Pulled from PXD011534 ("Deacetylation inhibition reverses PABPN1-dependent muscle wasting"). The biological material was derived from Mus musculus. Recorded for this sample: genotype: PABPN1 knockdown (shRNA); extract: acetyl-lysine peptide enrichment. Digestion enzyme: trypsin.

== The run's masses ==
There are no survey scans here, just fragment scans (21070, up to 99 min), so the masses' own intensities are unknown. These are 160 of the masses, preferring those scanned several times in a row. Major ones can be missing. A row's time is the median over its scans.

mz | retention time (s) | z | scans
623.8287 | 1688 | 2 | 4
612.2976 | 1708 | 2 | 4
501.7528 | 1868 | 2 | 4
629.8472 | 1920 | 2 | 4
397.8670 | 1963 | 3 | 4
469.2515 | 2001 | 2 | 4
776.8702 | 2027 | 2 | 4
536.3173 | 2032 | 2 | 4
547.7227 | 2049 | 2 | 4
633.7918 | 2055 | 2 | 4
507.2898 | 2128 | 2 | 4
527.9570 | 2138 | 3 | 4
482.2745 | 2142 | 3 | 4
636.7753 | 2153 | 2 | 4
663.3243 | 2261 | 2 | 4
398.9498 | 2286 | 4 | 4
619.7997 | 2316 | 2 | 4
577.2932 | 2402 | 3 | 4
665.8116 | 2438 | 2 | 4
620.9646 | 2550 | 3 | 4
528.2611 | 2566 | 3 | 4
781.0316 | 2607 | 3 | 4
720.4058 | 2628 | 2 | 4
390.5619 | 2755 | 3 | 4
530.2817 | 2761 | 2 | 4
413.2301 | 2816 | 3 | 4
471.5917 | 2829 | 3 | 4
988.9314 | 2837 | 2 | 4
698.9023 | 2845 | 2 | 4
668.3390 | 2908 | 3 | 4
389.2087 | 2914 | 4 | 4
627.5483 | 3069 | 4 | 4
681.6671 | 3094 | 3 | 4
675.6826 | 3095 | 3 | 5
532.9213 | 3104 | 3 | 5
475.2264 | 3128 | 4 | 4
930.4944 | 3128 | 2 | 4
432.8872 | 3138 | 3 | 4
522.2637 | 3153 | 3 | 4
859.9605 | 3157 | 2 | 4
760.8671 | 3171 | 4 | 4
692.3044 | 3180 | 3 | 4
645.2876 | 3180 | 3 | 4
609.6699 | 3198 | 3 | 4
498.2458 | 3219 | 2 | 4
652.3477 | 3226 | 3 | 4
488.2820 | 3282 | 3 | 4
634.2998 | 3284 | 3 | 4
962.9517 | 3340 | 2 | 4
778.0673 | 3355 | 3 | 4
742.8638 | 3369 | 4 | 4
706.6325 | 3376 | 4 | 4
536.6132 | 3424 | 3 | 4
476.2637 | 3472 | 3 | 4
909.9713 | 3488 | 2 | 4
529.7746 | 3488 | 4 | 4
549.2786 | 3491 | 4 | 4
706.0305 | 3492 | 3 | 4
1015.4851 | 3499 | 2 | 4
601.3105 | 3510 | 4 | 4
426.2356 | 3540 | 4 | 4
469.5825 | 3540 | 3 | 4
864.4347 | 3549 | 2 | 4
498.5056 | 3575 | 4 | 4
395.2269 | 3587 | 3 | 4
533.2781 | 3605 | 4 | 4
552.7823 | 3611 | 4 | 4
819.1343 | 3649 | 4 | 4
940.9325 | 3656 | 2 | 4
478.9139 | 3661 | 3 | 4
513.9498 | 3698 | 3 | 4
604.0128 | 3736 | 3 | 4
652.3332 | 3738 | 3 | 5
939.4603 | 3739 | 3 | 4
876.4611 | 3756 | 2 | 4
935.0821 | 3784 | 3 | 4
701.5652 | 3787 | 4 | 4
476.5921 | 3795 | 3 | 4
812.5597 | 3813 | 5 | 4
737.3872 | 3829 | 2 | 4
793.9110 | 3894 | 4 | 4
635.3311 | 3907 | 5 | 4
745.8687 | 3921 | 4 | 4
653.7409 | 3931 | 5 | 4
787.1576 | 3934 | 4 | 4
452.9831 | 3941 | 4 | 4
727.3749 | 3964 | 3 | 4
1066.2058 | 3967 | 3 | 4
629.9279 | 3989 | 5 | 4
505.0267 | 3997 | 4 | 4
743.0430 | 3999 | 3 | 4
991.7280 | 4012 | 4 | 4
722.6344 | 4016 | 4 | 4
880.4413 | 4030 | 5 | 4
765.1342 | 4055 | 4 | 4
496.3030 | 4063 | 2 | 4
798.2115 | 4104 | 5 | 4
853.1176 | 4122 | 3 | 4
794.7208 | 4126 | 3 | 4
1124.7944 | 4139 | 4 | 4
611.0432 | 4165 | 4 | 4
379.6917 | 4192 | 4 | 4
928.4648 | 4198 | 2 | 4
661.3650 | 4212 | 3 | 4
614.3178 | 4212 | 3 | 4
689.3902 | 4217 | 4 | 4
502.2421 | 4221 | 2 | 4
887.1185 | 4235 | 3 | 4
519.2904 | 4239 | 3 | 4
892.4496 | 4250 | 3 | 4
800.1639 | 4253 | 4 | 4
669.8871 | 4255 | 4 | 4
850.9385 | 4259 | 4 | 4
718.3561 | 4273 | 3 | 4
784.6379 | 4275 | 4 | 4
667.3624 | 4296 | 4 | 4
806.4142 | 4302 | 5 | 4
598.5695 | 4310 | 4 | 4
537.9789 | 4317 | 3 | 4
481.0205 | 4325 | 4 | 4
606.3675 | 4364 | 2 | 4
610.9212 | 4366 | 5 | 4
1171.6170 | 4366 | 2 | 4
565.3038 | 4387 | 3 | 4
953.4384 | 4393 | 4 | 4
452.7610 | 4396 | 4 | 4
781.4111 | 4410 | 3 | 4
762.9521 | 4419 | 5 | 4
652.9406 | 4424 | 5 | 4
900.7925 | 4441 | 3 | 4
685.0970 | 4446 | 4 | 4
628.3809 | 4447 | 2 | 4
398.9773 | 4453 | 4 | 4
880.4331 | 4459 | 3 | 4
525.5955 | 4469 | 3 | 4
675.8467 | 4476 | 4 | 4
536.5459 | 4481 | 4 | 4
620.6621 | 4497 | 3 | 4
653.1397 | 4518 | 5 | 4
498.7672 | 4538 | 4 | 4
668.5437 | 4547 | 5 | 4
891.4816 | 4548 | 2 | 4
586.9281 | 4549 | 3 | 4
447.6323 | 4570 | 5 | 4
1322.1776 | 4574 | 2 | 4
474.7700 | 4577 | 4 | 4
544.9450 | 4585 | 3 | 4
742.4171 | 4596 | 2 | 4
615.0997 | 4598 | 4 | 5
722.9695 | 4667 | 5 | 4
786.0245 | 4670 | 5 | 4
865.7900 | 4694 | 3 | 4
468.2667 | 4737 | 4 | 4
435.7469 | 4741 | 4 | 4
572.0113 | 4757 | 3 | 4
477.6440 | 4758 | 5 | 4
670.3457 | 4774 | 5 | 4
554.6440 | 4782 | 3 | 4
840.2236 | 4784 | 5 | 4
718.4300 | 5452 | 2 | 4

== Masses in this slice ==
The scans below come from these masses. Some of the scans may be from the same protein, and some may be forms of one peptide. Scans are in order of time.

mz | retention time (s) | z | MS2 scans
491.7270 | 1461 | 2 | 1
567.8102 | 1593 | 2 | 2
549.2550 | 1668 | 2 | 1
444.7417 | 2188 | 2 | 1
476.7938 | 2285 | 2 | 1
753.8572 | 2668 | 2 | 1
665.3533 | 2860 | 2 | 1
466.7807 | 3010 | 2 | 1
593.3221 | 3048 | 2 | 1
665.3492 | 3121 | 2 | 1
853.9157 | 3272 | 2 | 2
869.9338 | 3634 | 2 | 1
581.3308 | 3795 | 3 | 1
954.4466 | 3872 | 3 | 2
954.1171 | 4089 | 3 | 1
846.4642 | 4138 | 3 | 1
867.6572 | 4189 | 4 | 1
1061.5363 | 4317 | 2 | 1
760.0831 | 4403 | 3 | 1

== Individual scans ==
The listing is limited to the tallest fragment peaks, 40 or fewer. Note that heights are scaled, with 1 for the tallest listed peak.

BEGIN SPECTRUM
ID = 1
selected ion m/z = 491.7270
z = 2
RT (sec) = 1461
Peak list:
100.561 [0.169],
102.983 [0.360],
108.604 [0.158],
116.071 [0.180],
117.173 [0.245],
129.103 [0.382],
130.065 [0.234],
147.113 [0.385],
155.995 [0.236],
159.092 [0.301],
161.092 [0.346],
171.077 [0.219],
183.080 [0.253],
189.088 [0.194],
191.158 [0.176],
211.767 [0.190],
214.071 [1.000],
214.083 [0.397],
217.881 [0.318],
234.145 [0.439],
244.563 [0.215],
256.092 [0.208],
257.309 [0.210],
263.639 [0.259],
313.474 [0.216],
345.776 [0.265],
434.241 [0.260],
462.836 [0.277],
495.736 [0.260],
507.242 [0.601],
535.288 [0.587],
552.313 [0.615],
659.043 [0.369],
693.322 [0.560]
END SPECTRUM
Peak assignments: 147.113 = y1 +K; 234.145 = y2 +S; 507.242 = y5 +SGE; 693.322 = y6 +W; 189.088 = b2 +TS; 129.103 = y1-H2O; 171.077 = b2-H2O; 161.092 = a2; 159.092 = immonium W
Matches:
* TSTWSGESK - fairly confident, 90%
Source protein: Nucleolin (Ncl, P09405)

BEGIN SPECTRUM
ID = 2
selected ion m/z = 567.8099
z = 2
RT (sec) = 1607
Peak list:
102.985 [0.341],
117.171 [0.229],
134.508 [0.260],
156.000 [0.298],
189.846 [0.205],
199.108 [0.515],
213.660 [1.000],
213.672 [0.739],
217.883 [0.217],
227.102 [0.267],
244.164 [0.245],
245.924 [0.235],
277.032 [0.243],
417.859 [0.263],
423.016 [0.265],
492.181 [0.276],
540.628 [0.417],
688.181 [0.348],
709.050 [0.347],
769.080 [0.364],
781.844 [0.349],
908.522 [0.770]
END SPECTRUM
Peak assignments: no assignments
Matches: unassigned

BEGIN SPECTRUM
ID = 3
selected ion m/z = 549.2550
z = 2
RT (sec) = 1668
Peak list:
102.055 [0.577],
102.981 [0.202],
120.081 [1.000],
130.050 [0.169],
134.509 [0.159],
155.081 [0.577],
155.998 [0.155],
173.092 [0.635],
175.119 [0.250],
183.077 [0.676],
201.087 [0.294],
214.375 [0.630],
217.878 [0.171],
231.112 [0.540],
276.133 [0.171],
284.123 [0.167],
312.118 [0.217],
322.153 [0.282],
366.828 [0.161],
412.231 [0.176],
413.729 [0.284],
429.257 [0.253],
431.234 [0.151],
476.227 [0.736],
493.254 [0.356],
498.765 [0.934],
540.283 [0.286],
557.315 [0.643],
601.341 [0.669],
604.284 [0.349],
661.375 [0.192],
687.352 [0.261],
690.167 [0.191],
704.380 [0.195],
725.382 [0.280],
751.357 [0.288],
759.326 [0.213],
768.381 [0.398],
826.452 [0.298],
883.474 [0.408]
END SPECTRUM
Peak assignments: no assignments
Matches: unknown

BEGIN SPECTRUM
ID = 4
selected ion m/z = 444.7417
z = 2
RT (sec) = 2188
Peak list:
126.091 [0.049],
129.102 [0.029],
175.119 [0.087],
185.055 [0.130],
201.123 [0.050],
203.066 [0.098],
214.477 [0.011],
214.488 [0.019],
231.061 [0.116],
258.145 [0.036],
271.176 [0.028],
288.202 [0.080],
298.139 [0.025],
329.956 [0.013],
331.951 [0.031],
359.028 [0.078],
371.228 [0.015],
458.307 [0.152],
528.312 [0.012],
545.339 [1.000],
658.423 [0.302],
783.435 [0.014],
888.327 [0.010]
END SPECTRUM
Peak assignments: 175.119 = y1 +R; 288.202 = y2 +L; 458.307 = y3 +K(ac); 545.339 = y4 +S; 658.423 = y5 +I; 231.061 = b2 +DD; 271.176 = y2-NH3; 528.312 = y4-NH3; 203.066 = a2; 201.123 = internal IS; 258.145 = internal SK(ac); 371.228 = internal ISK(ac); 126.091 = immonium K(ac)-NH3
Matches:
* DDISK(ac)LR - confident, 99%
Source protein: Isoleucine--tRNA ligase, mitochondrial (Iars2, Q8BIJ6)

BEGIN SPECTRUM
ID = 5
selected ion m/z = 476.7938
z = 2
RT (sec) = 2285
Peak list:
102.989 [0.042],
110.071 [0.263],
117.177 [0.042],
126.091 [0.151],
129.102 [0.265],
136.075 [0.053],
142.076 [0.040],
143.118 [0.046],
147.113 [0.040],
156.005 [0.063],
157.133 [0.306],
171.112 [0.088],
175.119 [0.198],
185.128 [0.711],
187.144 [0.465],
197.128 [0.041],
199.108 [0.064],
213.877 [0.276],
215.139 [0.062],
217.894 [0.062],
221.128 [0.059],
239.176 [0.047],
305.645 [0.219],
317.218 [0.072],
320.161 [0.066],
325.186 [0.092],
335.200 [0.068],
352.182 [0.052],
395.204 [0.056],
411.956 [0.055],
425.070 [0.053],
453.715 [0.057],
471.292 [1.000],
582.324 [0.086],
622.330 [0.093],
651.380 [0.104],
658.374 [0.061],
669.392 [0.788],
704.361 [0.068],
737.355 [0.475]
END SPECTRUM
Peak assignments: 147.113 = y1 +K; 317.218 = y2 +K(ac); 471.292 = y4 +PG; 669.392 = y6 +PT; 335.200 = y6(2+); 185.128 = b2 +AL; 129.102 = y1-H2O; 651.380 = y6-H2O; 157.133 = a2; 171.112 = internal PT-CO; 197.128 = internal VP; 199.108 = internal PT; 325.186 = internal PGK(ac); 126.091 = immonium K(ac)-NH3; 143.118 = immonium K(ac)
Matches:
* ALVPTPGK(ac)K - confident, 98%
Source protein: Nucleolin (Ncl, P09405)

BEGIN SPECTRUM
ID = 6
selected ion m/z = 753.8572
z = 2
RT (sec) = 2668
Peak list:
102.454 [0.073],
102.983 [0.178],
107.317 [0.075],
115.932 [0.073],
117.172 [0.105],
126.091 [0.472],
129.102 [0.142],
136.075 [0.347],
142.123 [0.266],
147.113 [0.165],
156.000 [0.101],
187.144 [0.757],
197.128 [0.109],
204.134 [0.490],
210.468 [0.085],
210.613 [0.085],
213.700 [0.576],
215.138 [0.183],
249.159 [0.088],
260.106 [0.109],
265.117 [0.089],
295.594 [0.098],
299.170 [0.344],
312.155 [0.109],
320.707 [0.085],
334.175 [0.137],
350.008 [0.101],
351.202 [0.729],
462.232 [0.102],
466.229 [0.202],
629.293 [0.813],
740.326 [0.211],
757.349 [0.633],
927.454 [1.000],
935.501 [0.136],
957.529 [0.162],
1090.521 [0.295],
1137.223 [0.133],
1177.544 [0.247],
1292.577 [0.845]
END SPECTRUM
Peak assignments: 147.113 = y1 +K; 204.134 = y2 +G; 351.202 = y3 +F; 466.229 = y4 +D; 629.293 = y5 +Y; 757.349 = y6 +Q; 927.454 = y7 +K(ac); 1090.521 = y8 +Y; 1177.544 = y9 +S; 1292.577 = y10 +D; 215.138 = b2 +IT; 129.102 = y1-H2O; 334.175 = y3-NH3; 740.326 = y6-NH3; 197.128 = b2-H2O; 312.155 = b3-H2O; 187.144 = a2; 299.170 = internal K(ac)Q; 462.232 = internal YK(ac)Q; 126.091 = immonium K(ac)-NH3; 136.075 = immonium Y
Matches:
* ITDSYK(ac)QYDFGK - confident, 99%
Source protein: Isoleucine--tRNA ligase, mitochondrial (Iars2, Q8BIJ6)

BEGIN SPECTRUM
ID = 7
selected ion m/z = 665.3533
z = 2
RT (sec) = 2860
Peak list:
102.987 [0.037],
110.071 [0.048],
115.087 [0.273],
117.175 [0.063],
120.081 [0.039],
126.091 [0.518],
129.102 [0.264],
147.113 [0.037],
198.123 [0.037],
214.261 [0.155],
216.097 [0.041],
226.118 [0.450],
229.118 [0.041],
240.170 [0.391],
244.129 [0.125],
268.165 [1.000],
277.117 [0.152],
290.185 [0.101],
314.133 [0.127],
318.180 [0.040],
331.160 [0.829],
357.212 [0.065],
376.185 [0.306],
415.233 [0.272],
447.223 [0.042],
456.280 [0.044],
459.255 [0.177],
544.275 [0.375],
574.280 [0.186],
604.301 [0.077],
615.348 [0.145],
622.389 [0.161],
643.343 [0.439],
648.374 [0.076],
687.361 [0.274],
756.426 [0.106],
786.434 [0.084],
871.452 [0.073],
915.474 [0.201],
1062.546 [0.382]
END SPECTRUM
Peak assignments: 331.160 = y3 +PQS; 459.255 = y4 +K; 574.280 = y5 +D; 687.361 = y6 +I; 786.434 = y7 +V; 915.474 = y8 +E; 1062.546 = y9 +F; 268.165 = b2 +PK(ac); 415.233 = b3 +F; 544.275 = b4 +E; 643.343 = b5 +V; 756.426 = b6 +I; 871.452 = b7 +D; 216.097 = y2-H2O; 314.133 = y3-NH3; 240.170 = a2; 615.348 = a5; 198.123 = internal PQ-CO; 226.118 = internal PQ; 229.118 = internal EV; 244.129 = internal DK; 277.117 = internal FE; 290.185 = internal K(ac)F-CO; 318.180 = internal K(ac)F; 357.212 = internal IDK; 376.185 = internal FEV; 447.223 = internal K(ac)FE; 456.280 = internal VIDK; 120.081 = immonium F; 126.091 = immonium K(ac)-NH3
Matches:
* PK(ac)FEVIDKPQS - confident, 99%
Source protein: ATP synthase peripheral stalk subunit F6, mitochondrial (Atp5pf, P97450)

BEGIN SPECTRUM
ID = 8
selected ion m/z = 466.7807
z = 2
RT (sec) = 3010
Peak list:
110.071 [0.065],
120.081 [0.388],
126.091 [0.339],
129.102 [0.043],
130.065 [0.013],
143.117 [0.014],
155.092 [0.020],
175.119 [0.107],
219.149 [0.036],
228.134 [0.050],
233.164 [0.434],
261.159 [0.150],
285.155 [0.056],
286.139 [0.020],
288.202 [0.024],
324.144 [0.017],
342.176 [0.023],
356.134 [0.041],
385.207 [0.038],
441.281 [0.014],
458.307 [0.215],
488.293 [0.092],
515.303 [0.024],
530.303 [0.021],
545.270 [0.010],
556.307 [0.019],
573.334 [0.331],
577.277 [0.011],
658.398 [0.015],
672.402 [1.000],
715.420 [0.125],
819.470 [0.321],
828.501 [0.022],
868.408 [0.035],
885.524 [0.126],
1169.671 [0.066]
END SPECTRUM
Peak assignments: 175.119 = y1 +R; 288.202 = y2 +I; 458.307 = y3 +K(ac); 573.334 = y4 +D; 672.402 = y5 +V; 819.470 = y6 +F; 261.159 = b2 +LF; 441.281 = y3-NH3; 556.307 = y4-NH3; 233.164 = a2; 286.139 = internal DK(ac); 385.207 = internal VDK(ac); 120.081 = immonium F; 126.091 = immonium K(ac)-NH3; 143.117 = immonium K(ac)
Matches:
* LFVDK(ac)IR - confident, 99%
Source protein: ATP synthase peripheral stalk subunit F6, mitochondrial (Atp5pf, P97450)

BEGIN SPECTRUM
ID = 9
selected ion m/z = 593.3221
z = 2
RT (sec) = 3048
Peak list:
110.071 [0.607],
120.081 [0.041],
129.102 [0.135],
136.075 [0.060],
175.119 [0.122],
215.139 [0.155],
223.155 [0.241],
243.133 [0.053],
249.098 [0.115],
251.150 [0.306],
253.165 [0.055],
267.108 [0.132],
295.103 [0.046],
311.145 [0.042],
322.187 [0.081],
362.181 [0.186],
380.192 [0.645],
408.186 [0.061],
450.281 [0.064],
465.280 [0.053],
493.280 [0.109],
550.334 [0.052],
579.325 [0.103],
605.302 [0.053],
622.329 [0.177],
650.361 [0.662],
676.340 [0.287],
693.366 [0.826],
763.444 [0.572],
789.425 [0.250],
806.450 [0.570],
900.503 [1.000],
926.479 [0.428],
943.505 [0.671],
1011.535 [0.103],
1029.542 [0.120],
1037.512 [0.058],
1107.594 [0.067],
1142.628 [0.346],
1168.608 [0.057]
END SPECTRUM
Peak assignments: 175.119 = y1 +R; 322.187 = y2 +F; 450.281 = y3 +K; 806.450 = y7; 943.505 = y8 +H; 243.133 = b2 +LE; 380.192 = b3 +H; 789.425 = y7-NH3; 926.479 = y8-NH3; 362.181 = b3-H2O; 215.139 = a2; 249.098 = internal EH-H2O; 267.108 = internal EH; 110.071 = immonium H; 120.081 = immonium F
Matches:
* LEHPSATKFR - leaning, 80%
Source protein: WD repeat-containing protein 26 (Wdr26, Q8C6G8), if the peptide is right

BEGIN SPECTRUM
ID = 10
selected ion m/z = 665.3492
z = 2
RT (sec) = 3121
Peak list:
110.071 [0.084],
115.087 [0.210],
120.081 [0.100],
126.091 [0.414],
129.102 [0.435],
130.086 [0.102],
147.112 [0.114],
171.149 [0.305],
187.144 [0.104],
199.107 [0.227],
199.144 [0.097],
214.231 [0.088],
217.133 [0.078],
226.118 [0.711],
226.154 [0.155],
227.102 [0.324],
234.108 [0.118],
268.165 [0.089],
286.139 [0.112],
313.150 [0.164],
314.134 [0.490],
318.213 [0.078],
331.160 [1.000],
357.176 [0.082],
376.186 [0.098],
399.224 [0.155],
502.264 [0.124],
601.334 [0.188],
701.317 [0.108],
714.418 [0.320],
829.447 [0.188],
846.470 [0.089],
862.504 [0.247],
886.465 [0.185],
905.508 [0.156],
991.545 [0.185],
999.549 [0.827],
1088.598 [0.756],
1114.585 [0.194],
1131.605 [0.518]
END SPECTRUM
Peak assignments: 234.108 = y2 +QS; 331.160 = y3 +P; 226.154 = b2 +PK; 502.264 = b4 +FE; 601.334 = b5 +V; 714.418 = b6 +I; 829.447 = b7 +D; 999.549 = b8 +K(ac); 313.150 = y3-H2O; 314.134 = y3-NH3; 376.186 = internal FEV; 399.224 = internal IDK(ac); 120.081 = immonium F; 126.091 = immonium K(ac)-NH3
Matches:
* PKFEVIDK(ac)PQS - fairly confident, 90%
Source protein: ATP synthase peripheral stalk subunit F6, mitochondrial (Atp5pf, P97450)

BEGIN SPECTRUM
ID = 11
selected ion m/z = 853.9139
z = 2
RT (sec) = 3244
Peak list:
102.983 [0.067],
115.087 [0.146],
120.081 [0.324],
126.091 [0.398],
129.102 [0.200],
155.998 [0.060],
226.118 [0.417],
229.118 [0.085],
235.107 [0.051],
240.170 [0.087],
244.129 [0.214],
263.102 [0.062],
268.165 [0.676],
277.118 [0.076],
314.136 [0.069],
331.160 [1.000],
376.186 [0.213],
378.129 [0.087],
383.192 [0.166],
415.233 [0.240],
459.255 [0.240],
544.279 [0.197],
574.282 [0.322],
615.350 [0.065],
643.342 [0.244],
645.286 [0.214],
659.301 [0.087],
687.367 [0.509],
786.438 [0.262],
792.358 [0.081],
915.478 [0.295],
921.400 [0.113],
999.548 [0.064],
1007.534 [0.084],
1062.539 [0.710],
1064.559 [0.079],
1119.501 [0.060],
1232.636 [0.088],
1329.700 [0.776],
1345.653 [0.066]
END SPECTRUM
Relative to scan 7, the neutral mass is about 377.12 Da heavier. Shared peaks include scan 7's y3, y4, y5, y6, y7, y8 and y9. Shifted by that mass: scan 7's b2 to 645.286 (b5 here), b3 to 792.358 (b6 here), b4 to 921.400 (b7 here).
Peak assignments: 331.160 = y3 +PQS; 459.255 = y4 +K; 574.282 = y5 +D; 687.367 = y6 +I; 786.438 = y7 +V; 915.478 = y8 +E; 1062.539 = y9 +F; 1232.636 = y10 +K(ac); 1329.700 = y11 +P; 263.102 = b2 +FD; 378.129 = b3 +D; 645.286 = b5 +PK(ac); 792.358 = b6 +F; 921.400 = b7 +E; 314.136 = y3-NH3; 235.107 = a2; 226.118 = internal PQ; 229.118 = internal EV; 240.170 = internal PK(ac)-CO; 244.129 = internal DK; 268.165 = internal PK(ac); 277.118 = internal FE; 376.186 = internal FEV; 383.192 = internal DPK(ac); 415.233 = internal PK(ac)F; 544.279 = internal PK(ac)FE; 643.342 = internal PK(ac)FEV; 120.081 = immonium F; 126.091 = immonium K(ac)-NH3
Matches:
* FDDPK(ac)FEVIDKPQS - confident, 99%
Source protein: ATP synthase peripheral stalk subunit F6, mitochondrial (Atp5pf, P97450)

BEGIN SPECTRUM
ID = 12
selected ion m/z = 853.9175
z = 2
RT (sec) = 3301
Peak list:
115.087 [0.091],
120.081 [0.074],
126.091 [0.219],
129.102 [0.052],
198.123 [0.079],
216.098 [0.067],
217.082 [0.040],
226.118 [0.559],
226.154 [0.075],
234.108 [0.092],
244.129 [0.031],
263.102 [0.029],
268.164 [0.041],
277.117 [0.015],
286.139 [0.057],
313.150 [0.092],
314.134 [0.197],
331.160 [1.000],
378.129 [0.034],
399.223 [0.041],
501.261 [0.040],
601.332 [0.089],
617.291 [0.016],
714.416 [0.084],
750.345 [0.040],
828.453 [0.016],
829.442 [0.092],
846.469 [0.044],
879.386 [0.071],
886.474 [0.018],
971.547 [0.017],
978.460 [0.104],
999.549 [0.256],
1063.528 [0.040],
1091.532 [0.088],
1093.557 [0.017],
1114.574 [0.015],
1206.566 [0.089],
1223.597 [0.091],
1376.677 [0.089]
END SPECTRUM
Same precursor as scan 11. A modification may sit on another residue here, which would move the fragments between the two sites. The peaks in common include scan 11's b2, b3 and y3.
Peak assignments: 234.108 = y2 +QS; 331.160 = y3 +P; 501.261 = y4 +K(ac); 263.102 = b2 +FD; 378.129 = b3 +D; 750.345 = b6 +PKF; 879.386 = b7 +E; 978.460 = b8 +V; 1091.532 = b9 +I; 1206.566 = b10 +D; 1376.677 = b11 +K(ac); 216.098 = y2-H2O; 217.082 = y2-NH3; 313.150 = y3-H2O; 314.134 = y3-NH3; 198.123 = internal PQ-CO; 226.118 = internal PQ; 226.154 = internal PK; 268.164 = internal K(ac)P; 277.117 = internal FE; 286.139 = internal DK(ac); 399.223 = internal IDK(ac); 601.332 = internal PKFEV; 714.416 = internal PKFEVI; 120.081 = immonium F; 126.091 = immonium K(ac)-NH3
Matches:
* FDDPKFEVIDK(ac)PQS - confident, 99%
Source protein: ATP synthase peripheral stalk subunit F6, mitochondrial (Atp5pf, P97450)

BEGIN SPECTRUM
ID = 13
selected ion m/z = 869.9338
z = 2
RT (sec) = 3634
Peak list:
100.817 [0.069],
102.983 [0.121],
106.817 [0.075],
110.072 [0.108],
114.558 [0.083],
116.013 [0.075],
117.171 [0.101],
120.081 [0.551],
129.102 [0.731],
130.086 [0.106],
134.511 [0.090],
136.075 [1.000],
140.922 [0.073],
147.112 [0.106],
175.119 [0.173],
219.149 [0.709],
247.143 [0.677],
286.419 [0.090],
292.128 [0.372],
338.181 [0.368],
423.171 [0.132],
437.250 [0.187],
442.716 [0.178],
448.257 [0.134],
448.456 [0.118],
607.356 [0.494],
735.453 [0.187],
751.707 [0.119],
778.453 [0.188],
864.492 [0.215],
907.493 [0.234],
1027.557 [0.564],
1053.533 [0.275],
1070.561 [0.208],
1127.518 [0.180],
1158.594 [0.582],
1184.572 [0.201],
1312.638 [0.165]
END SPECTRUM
Peak assignments: 175.119 = y1 +R; 338.181 = y2 +Y; 437.250 = y3 +V; 607.356 = y5 +GL; 778.453 = y6 +K(carb); 907.493 = y7 +E; 1070.561 = y8 +Y; 247.143 = b2 +VF; 1053.533 = y8-NH3; 1184.572 = y9-NH3; 1312.638 = y10-NH3; 219.149 = a2; 292.128 = internal YQ; 423.171 = internal YQM; 120.081 = immonium F; 136.075 = immonium Y
Matches:
* VFYQMYEK(carb)GLVYR - tentative, 50%
Source protein: Isoleucine--tRNA ligase, mitochondrial (Iars2, Q8BIJ6), if the peptide is right

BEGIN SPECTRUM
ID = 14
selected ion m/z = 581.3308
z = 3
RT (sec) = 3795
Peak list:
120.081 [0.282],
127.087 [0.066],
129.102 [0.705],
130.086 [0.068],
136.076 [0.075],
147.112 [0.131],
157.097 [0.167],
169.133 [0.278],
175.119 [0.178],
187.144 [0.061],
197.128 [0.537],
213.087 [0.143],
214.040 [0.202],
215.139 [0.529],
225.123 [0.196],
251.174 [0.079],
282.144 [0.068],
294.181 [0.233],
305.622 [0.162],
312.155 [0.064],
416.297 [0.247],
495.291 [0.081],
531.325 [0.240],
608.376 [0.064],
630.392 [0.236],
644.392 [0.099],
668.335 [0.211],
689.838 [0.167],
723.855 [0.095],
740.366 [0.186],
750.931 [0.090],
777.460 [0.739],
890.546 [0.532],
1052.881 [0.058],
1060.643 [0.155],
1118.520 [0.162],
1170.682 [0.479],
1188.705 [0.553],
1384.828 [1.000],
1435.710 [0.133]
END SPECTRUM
Peak assignments: 175.119 = y1 +R; 416.297 = y3 +KI; 531.325 = y4 +D; 630.392 = y5 +V; 777.460 = y6 +F; 890.546 = y7 +L; 1060.643 = y8 +K(ac); 1188.705 = y9 +Q; 644.392 = y10(2+) +V; 1384.828 = y11 +P; 225.123 = b2-H2O; 215.139 = a2; 169.133 = internal PV-CO; 197.128 = internal PV; 213.087 = internal DP; 312.155 = internal DPV; 495.291 = internal PVQK(ac); 608.376 = internal PVQK(ac)L; 120.081 = immonium F
Matches:
* ELDPVQK(ac)LFVDKIR - confident, 99%
Source protein: ATP synthase peripheral stalk subunit F6, mitochondrial (Atp5pf, P97450)

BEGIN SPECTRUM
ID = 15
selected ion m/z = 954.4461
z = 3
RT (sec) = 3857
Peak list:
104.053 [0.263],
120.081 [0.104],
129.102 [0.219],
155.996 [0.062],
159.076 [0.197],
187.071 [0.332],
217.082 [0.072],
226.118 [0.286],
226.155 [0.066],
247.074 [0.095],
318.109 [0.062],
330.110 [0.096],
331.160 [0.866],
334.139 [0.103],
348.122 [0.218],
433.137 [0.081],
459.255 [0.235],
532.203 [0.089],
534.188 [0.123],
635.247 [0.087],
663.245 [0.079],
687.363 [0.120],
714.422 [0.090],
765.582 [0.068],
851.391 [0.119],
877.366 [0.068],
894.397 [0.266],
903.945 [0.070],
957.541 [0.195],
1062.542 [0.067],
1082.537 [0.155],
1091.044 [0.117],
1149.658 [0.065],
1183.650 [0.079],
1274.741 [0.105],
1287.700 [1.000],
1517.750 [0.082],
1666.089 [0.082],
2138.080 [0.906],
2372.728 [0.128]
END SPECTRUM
Peak assignments: 331.160 = y3 +PQS; 459.255 = y4 +K; 687.363 = y6 +ID; 1062.542 = y9 +FEV; 1287.700 = y11 +PK; 1517.750 = y13 +DD; 187.071 = b2 +GE; 318.109 = b3 +M; 433.137 = b4 +D; 534.188 = b5 +T; 217.082 = y2-NH3; 663.245 = b6-H2O; 159.076 = a2; 226.118 = internal PQ; 226.155 = internal PK; 247.074 = internal MD; 330.110 = internal MDT-H2O; 348.122 = internal MDT; 104.053 = immonium M; 120.081 = immonium F
Matches:
* GEMDTFPTFK(ac)FDDPKFEVIDKPQS picked at isotope +1 - fairly confident, 90%
Source protein: ATP synthase peripheral stalk subunit F6, mitochondrial (Atp5pf, P97450)

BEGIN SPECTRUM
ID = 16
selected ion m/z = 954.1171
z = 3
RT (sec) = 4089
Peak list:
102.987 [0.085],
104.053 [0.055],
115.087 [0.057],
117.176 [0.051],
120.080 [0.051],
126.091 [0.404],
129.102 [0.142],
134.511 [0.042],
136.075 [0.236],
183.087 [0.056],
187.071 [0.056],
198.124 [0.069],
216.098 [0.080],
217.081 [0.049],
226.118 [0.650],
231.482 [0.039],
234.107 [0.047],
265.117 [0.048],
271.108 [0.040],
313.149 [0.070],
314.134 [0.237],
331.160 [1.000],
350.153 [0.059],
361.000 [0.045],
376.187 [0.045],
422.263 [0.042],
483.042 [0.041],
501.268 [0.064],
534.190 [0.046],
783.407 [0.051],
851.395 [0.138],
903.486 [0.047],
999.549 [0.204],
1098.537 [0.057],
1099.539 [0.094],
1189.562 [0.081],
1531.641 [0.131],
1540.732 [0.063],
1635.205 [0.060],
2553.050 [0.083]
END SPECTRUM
Against scan 12, the neutral mass is about 1153.51 Da heavier. Shared peaks include scan 12's y2, y3 and y4. Shifted by that mass: that scan's b3 to 1531.641 (b13 here).
Peak assignments: 234.107 = y2 +QS; 331.160 = y3 +P; 501.268 = y4 +K(ac); 187.071 = b2 +GE; 534.190 = b5 +MDT; 1531.641 = b13; 216.098 = y2-H2O; 217.081 = y2-NH3; 313.149 = y3-H2O; 314.134 = y3-NH3; 376.187 = internal FEV; 104.053 = immonium M; 120.080 = immonium F; 126.091 = immonium K(ac)-NH3
Matches:
* GEMDTFPTFKFDDPKFEVIDK(ac)PQS - fairly confident, 90%
Source protein: ATP synthase peripheral stalk subunit F6, mitochondrial (Atp5pf, P97450)

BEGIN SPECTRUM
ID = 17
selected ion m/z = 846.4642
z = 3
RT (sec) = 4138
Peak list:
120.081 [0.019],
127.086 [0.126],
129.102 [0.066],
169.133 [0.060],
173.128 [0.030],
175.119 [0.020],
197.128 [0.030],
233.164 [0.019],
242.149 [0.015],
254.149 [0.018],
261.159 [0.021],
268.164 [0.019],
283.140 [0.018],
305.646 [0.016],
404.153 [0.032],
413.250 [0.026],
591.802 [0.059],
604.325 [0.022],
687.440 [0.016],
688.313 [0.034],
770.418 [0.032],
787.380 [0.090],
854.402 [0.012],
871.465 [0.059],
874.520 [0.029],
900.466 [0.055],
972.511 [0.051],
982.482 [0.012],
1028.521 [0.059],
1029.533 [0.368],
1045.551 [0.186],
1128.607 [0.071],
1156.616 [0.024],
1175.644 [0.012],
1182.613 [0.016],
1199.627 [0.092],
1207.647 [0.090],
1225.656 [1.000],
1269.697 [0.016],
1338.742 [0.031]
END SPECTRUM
Peak assignments: 175.119 = y1 +R; 770.418 = y6; 871.465 = y7 +T; 972.511 = y8 +T; 1029.533 = y9 +G; 1128.607 = y10 +V; 1225.656 = y11 +P; 1338.742 = y12 +L; 688.313 = b6; 787.380 = b7 +V; 900.466 = b8 +L; 1028.521 = b9 +Q; 1207.647 = y11-H2O; 604.325 = y11-H2O(2+); 173.128 = a2; 169.133 = internal PV-CO; 197.128 = internal PV; 242.149 = internal LQ; 254.149 = internal PVG; 120.081 = immonium F
Matches:
* SLKDEDVLQK(ac)LPVGTTATLYFR picked at isotope +1 - confident, 99%
Source protein: Very-long-chain enoyl-CoA reductase (Tecr, Q9CY27)

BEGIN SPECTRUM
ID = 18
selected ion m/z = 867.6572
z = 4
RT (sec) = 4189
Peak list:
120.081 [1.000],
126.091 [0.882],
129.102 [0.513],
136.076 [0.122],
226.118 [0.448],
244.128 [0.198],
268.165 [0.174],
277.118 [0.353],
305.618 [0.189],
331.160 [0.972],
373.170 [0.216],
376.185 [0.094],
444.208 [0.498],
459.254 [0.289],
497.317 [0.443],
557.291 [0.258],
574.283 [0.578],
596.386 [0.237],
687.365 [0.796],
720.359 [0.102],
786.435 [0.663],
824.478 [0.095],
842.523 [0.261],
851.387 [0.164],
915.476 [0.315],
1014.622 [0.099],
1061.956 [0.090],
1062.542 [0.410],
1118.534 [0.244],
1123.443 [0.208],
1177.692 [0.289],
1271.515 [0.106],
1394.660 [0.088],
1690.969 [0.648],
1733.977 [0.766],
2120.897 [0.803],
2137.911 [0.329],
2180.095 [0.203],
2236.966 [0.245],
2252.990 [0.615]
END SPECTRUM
Against scan 11, the neutral mass is about 1760.79 Da heavier. The peaks in common include that scan's y3, y4, y5, y6, y7, y8 and y9.
Peak assignments: 331.160 = y3 +PQS; 459.254 = y4 +K; 574.283 = y5 +D; 687.365 = y6 +I; 786.435 = y7 +V; 915.476 = y8 +E; 1062.542 = y9 +F; 2180.095 = y18; 1123.443 = b10-H2O; 1271.515 = b11-NH3; 2120.897 = b18-H2O; 226.118 = internal PQ; 244.128 = internal DK; 268.165 = internal PK(ac); 277.118 = internal FE; 376.185 = internal FEV; 120.081 = immonium F; 126.091 = immonium K(ac)-NH3; 136.076 = immonium Y
Matches:
* QMYGKGEMDTFPTFKFDDPK(ac)FEVIDKPQS - leaning, 70%
* QMYGKGEMDTFPTFK(ac)FDDPKFEVIDKPQS - doubtful, 15%
Localization is not certain.
Source protein: ATP synthase peripheral stalk subunit F6, mitochondrial (Atp5pf, P97450)

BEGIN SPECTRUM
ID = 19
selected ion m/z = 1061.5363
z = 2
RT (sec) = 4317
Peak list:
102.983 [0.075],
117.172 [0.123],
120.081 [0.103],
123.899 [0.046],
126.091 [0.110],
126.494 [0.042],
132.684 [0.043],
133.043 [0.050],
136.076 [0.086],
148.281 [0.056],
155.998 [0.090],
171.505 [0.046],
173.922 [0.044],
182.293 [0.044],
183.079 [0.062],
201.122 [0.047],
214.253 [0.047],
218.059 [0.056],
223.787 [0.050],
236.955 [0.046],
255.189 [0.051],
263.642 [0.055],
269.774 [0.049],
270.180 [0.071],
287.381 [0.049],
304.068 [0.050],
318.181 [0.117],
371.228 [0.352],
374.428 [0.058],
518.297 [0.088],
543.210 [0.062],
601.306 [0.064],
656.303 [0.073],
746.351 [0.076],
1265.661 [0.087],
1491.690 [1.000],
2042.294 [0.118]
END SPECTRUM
Peak assignments: 1491.690 = y14; 746.351 = y14(2+); 201.122 = b2 +TV; 371.228 = b3 +K(ac); 518.297 = b4 +F; 270.180 = internal VK(ac); 318.181 = internal K(ac)F; 120.081 = immonium F; 126.091 = immonium K(ac)-NH3
Matches:
* TVK(ac)FIPGAALNSMTDMLDR - tentative, 60%
Source protein: Isoleucine--tRNA ligase, mitochondrial (Iars2, Q8BIJ6), if the peptide is right

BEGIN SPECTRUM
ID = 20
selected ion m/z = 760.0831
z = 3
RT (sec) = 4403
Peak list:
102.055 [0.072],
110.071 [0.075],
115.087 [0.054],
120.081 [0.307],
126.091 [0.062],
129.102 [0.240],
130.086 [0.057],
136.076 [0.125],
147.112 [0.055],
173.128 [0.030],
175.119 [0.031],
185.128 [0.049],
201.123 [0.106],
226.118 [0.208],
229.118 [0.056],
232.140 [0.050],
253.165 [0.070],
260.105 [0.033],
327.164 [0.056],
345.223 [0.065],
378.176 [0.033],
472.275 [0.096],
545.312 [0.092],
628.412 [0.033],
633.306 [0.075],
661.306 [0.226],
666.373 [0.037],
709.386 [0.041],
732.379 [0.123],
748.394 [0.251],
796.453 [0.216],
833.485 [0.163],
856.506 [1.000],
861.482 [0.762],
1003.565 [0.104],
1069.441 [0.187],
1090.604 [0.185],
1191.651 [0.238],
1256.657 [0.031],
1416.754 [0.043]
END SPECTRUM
Peak assignments: 175.119 = y1 +R; 232.140 = y2 +G; 345.223 = y3 +L; 628.412 = y5 +K(ac)L; 856.506 = y7 +PM; 1003.565 = y8 +F; 1090.604 = y9 +S; 1191.651 = y10 +T; 1416.754 = y12 +PQ; 748.394 = b6; 861.482 = b7 +L; 1256.657 = b11-H2O; 833.485 = a7; 173.128 = internal TV-CO; 201.123 = internal TV; 226.118 = internal PQ; 327.164 = internal PQT; 120.081 = immonium F; 126.091 = immonium K(ac)-NH3; 136.076 = immonium Y
Matches:
* YRDTVLLPQTSFPMK(ac)LLGR picked at isotope +1 - confident, 99%
Source protein: Isoleucine--tRNA ligase, mitochondrial (Iars2, Q8BIJ6)

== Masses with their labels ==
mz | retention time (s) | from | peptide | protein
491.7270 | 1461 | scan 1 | TSTWSGESK | Ncl
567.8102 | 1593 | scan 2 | no label | -
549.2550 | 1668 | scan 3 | no label | -
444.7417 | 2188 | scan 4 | DDISK(ac)LR | Iars2
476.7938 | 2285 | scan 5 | ALVPTPGK(ac)K | Ncl
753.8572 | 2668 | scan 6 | ITDSYK(ac)QYDFGK | Iars2
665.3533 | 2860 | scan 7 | PK(ac)FEVIDKPQS | Atp5pf
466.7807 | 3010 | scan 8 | LFVDK(ac)IR | Atp5pf
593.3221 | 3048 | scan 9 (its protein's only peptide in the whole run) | LEHPSATKFR (uncertain) | Wdr26, if the peptide is right (rests on one peptide)
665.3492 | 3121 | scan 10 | PKFEVIDK(ac)PQS | Atp5pf
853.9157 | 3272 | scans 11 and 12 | FDDPK(ac)FEVIDKPQS | Atp5pf
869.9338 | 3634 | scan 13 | VFYQMYEK(carb)GLVYR (only a guess) | Iars2, if the peptide is right
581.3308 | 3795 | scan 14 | ELDPVQK(ac)LFVDKIR | Atp5pf
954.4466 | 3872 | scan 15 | GEMDTFPTFK(ac)FDDPKFEVIDKPQS picked at isotope +1 | Atp5pf
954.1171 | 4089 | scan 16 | GEMDTFPTFKFDDPKFEVIDK(ac)PQS | Atp5pf
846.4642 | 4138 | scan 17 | SLKDEDVLQK(ac)LPVGTTATLYFR picked at isotope +1 | Tecr
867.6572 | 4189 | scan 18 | QMYGKGEMDTFPTFKFDDPK(ac)FEVIDKPQS (site uncertain) | Atp5pf
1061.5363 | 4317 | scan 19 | TVK(ac)FIPGAALNSMTDMLDR (uncertain) | Iars2, if the peptide is right
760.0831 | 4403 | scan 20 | YRDTVLLPQTSFPMK(ac)LLGR picked at isotope +1 | Iars2

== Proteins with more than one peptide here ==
- Scans 1 and 5: 2 peptides of Nucleolin (Ncl, P09405). These scans cover residues 117-125 and 479-487 of its 707 residues.
- Scans 4, 6 and 20: 3 peptides of Isoleucine--tRNA ligase, mitochondrial (Iars2, Q8BIJ6). These scans cover residues 60-78, 721-727 and 770-781 of its 1012 residues. Scans 13 and 19 may belong here too.
- Scans 7, 8, 10, 11, 12, 14, 15, 16 and 18: 6 peptides of ATP synthase peripheral stalk subunit F6, mitochondrial (Atp5pf, P97450). These scans cover residues 35-48 and 80-108 of its 108 residues.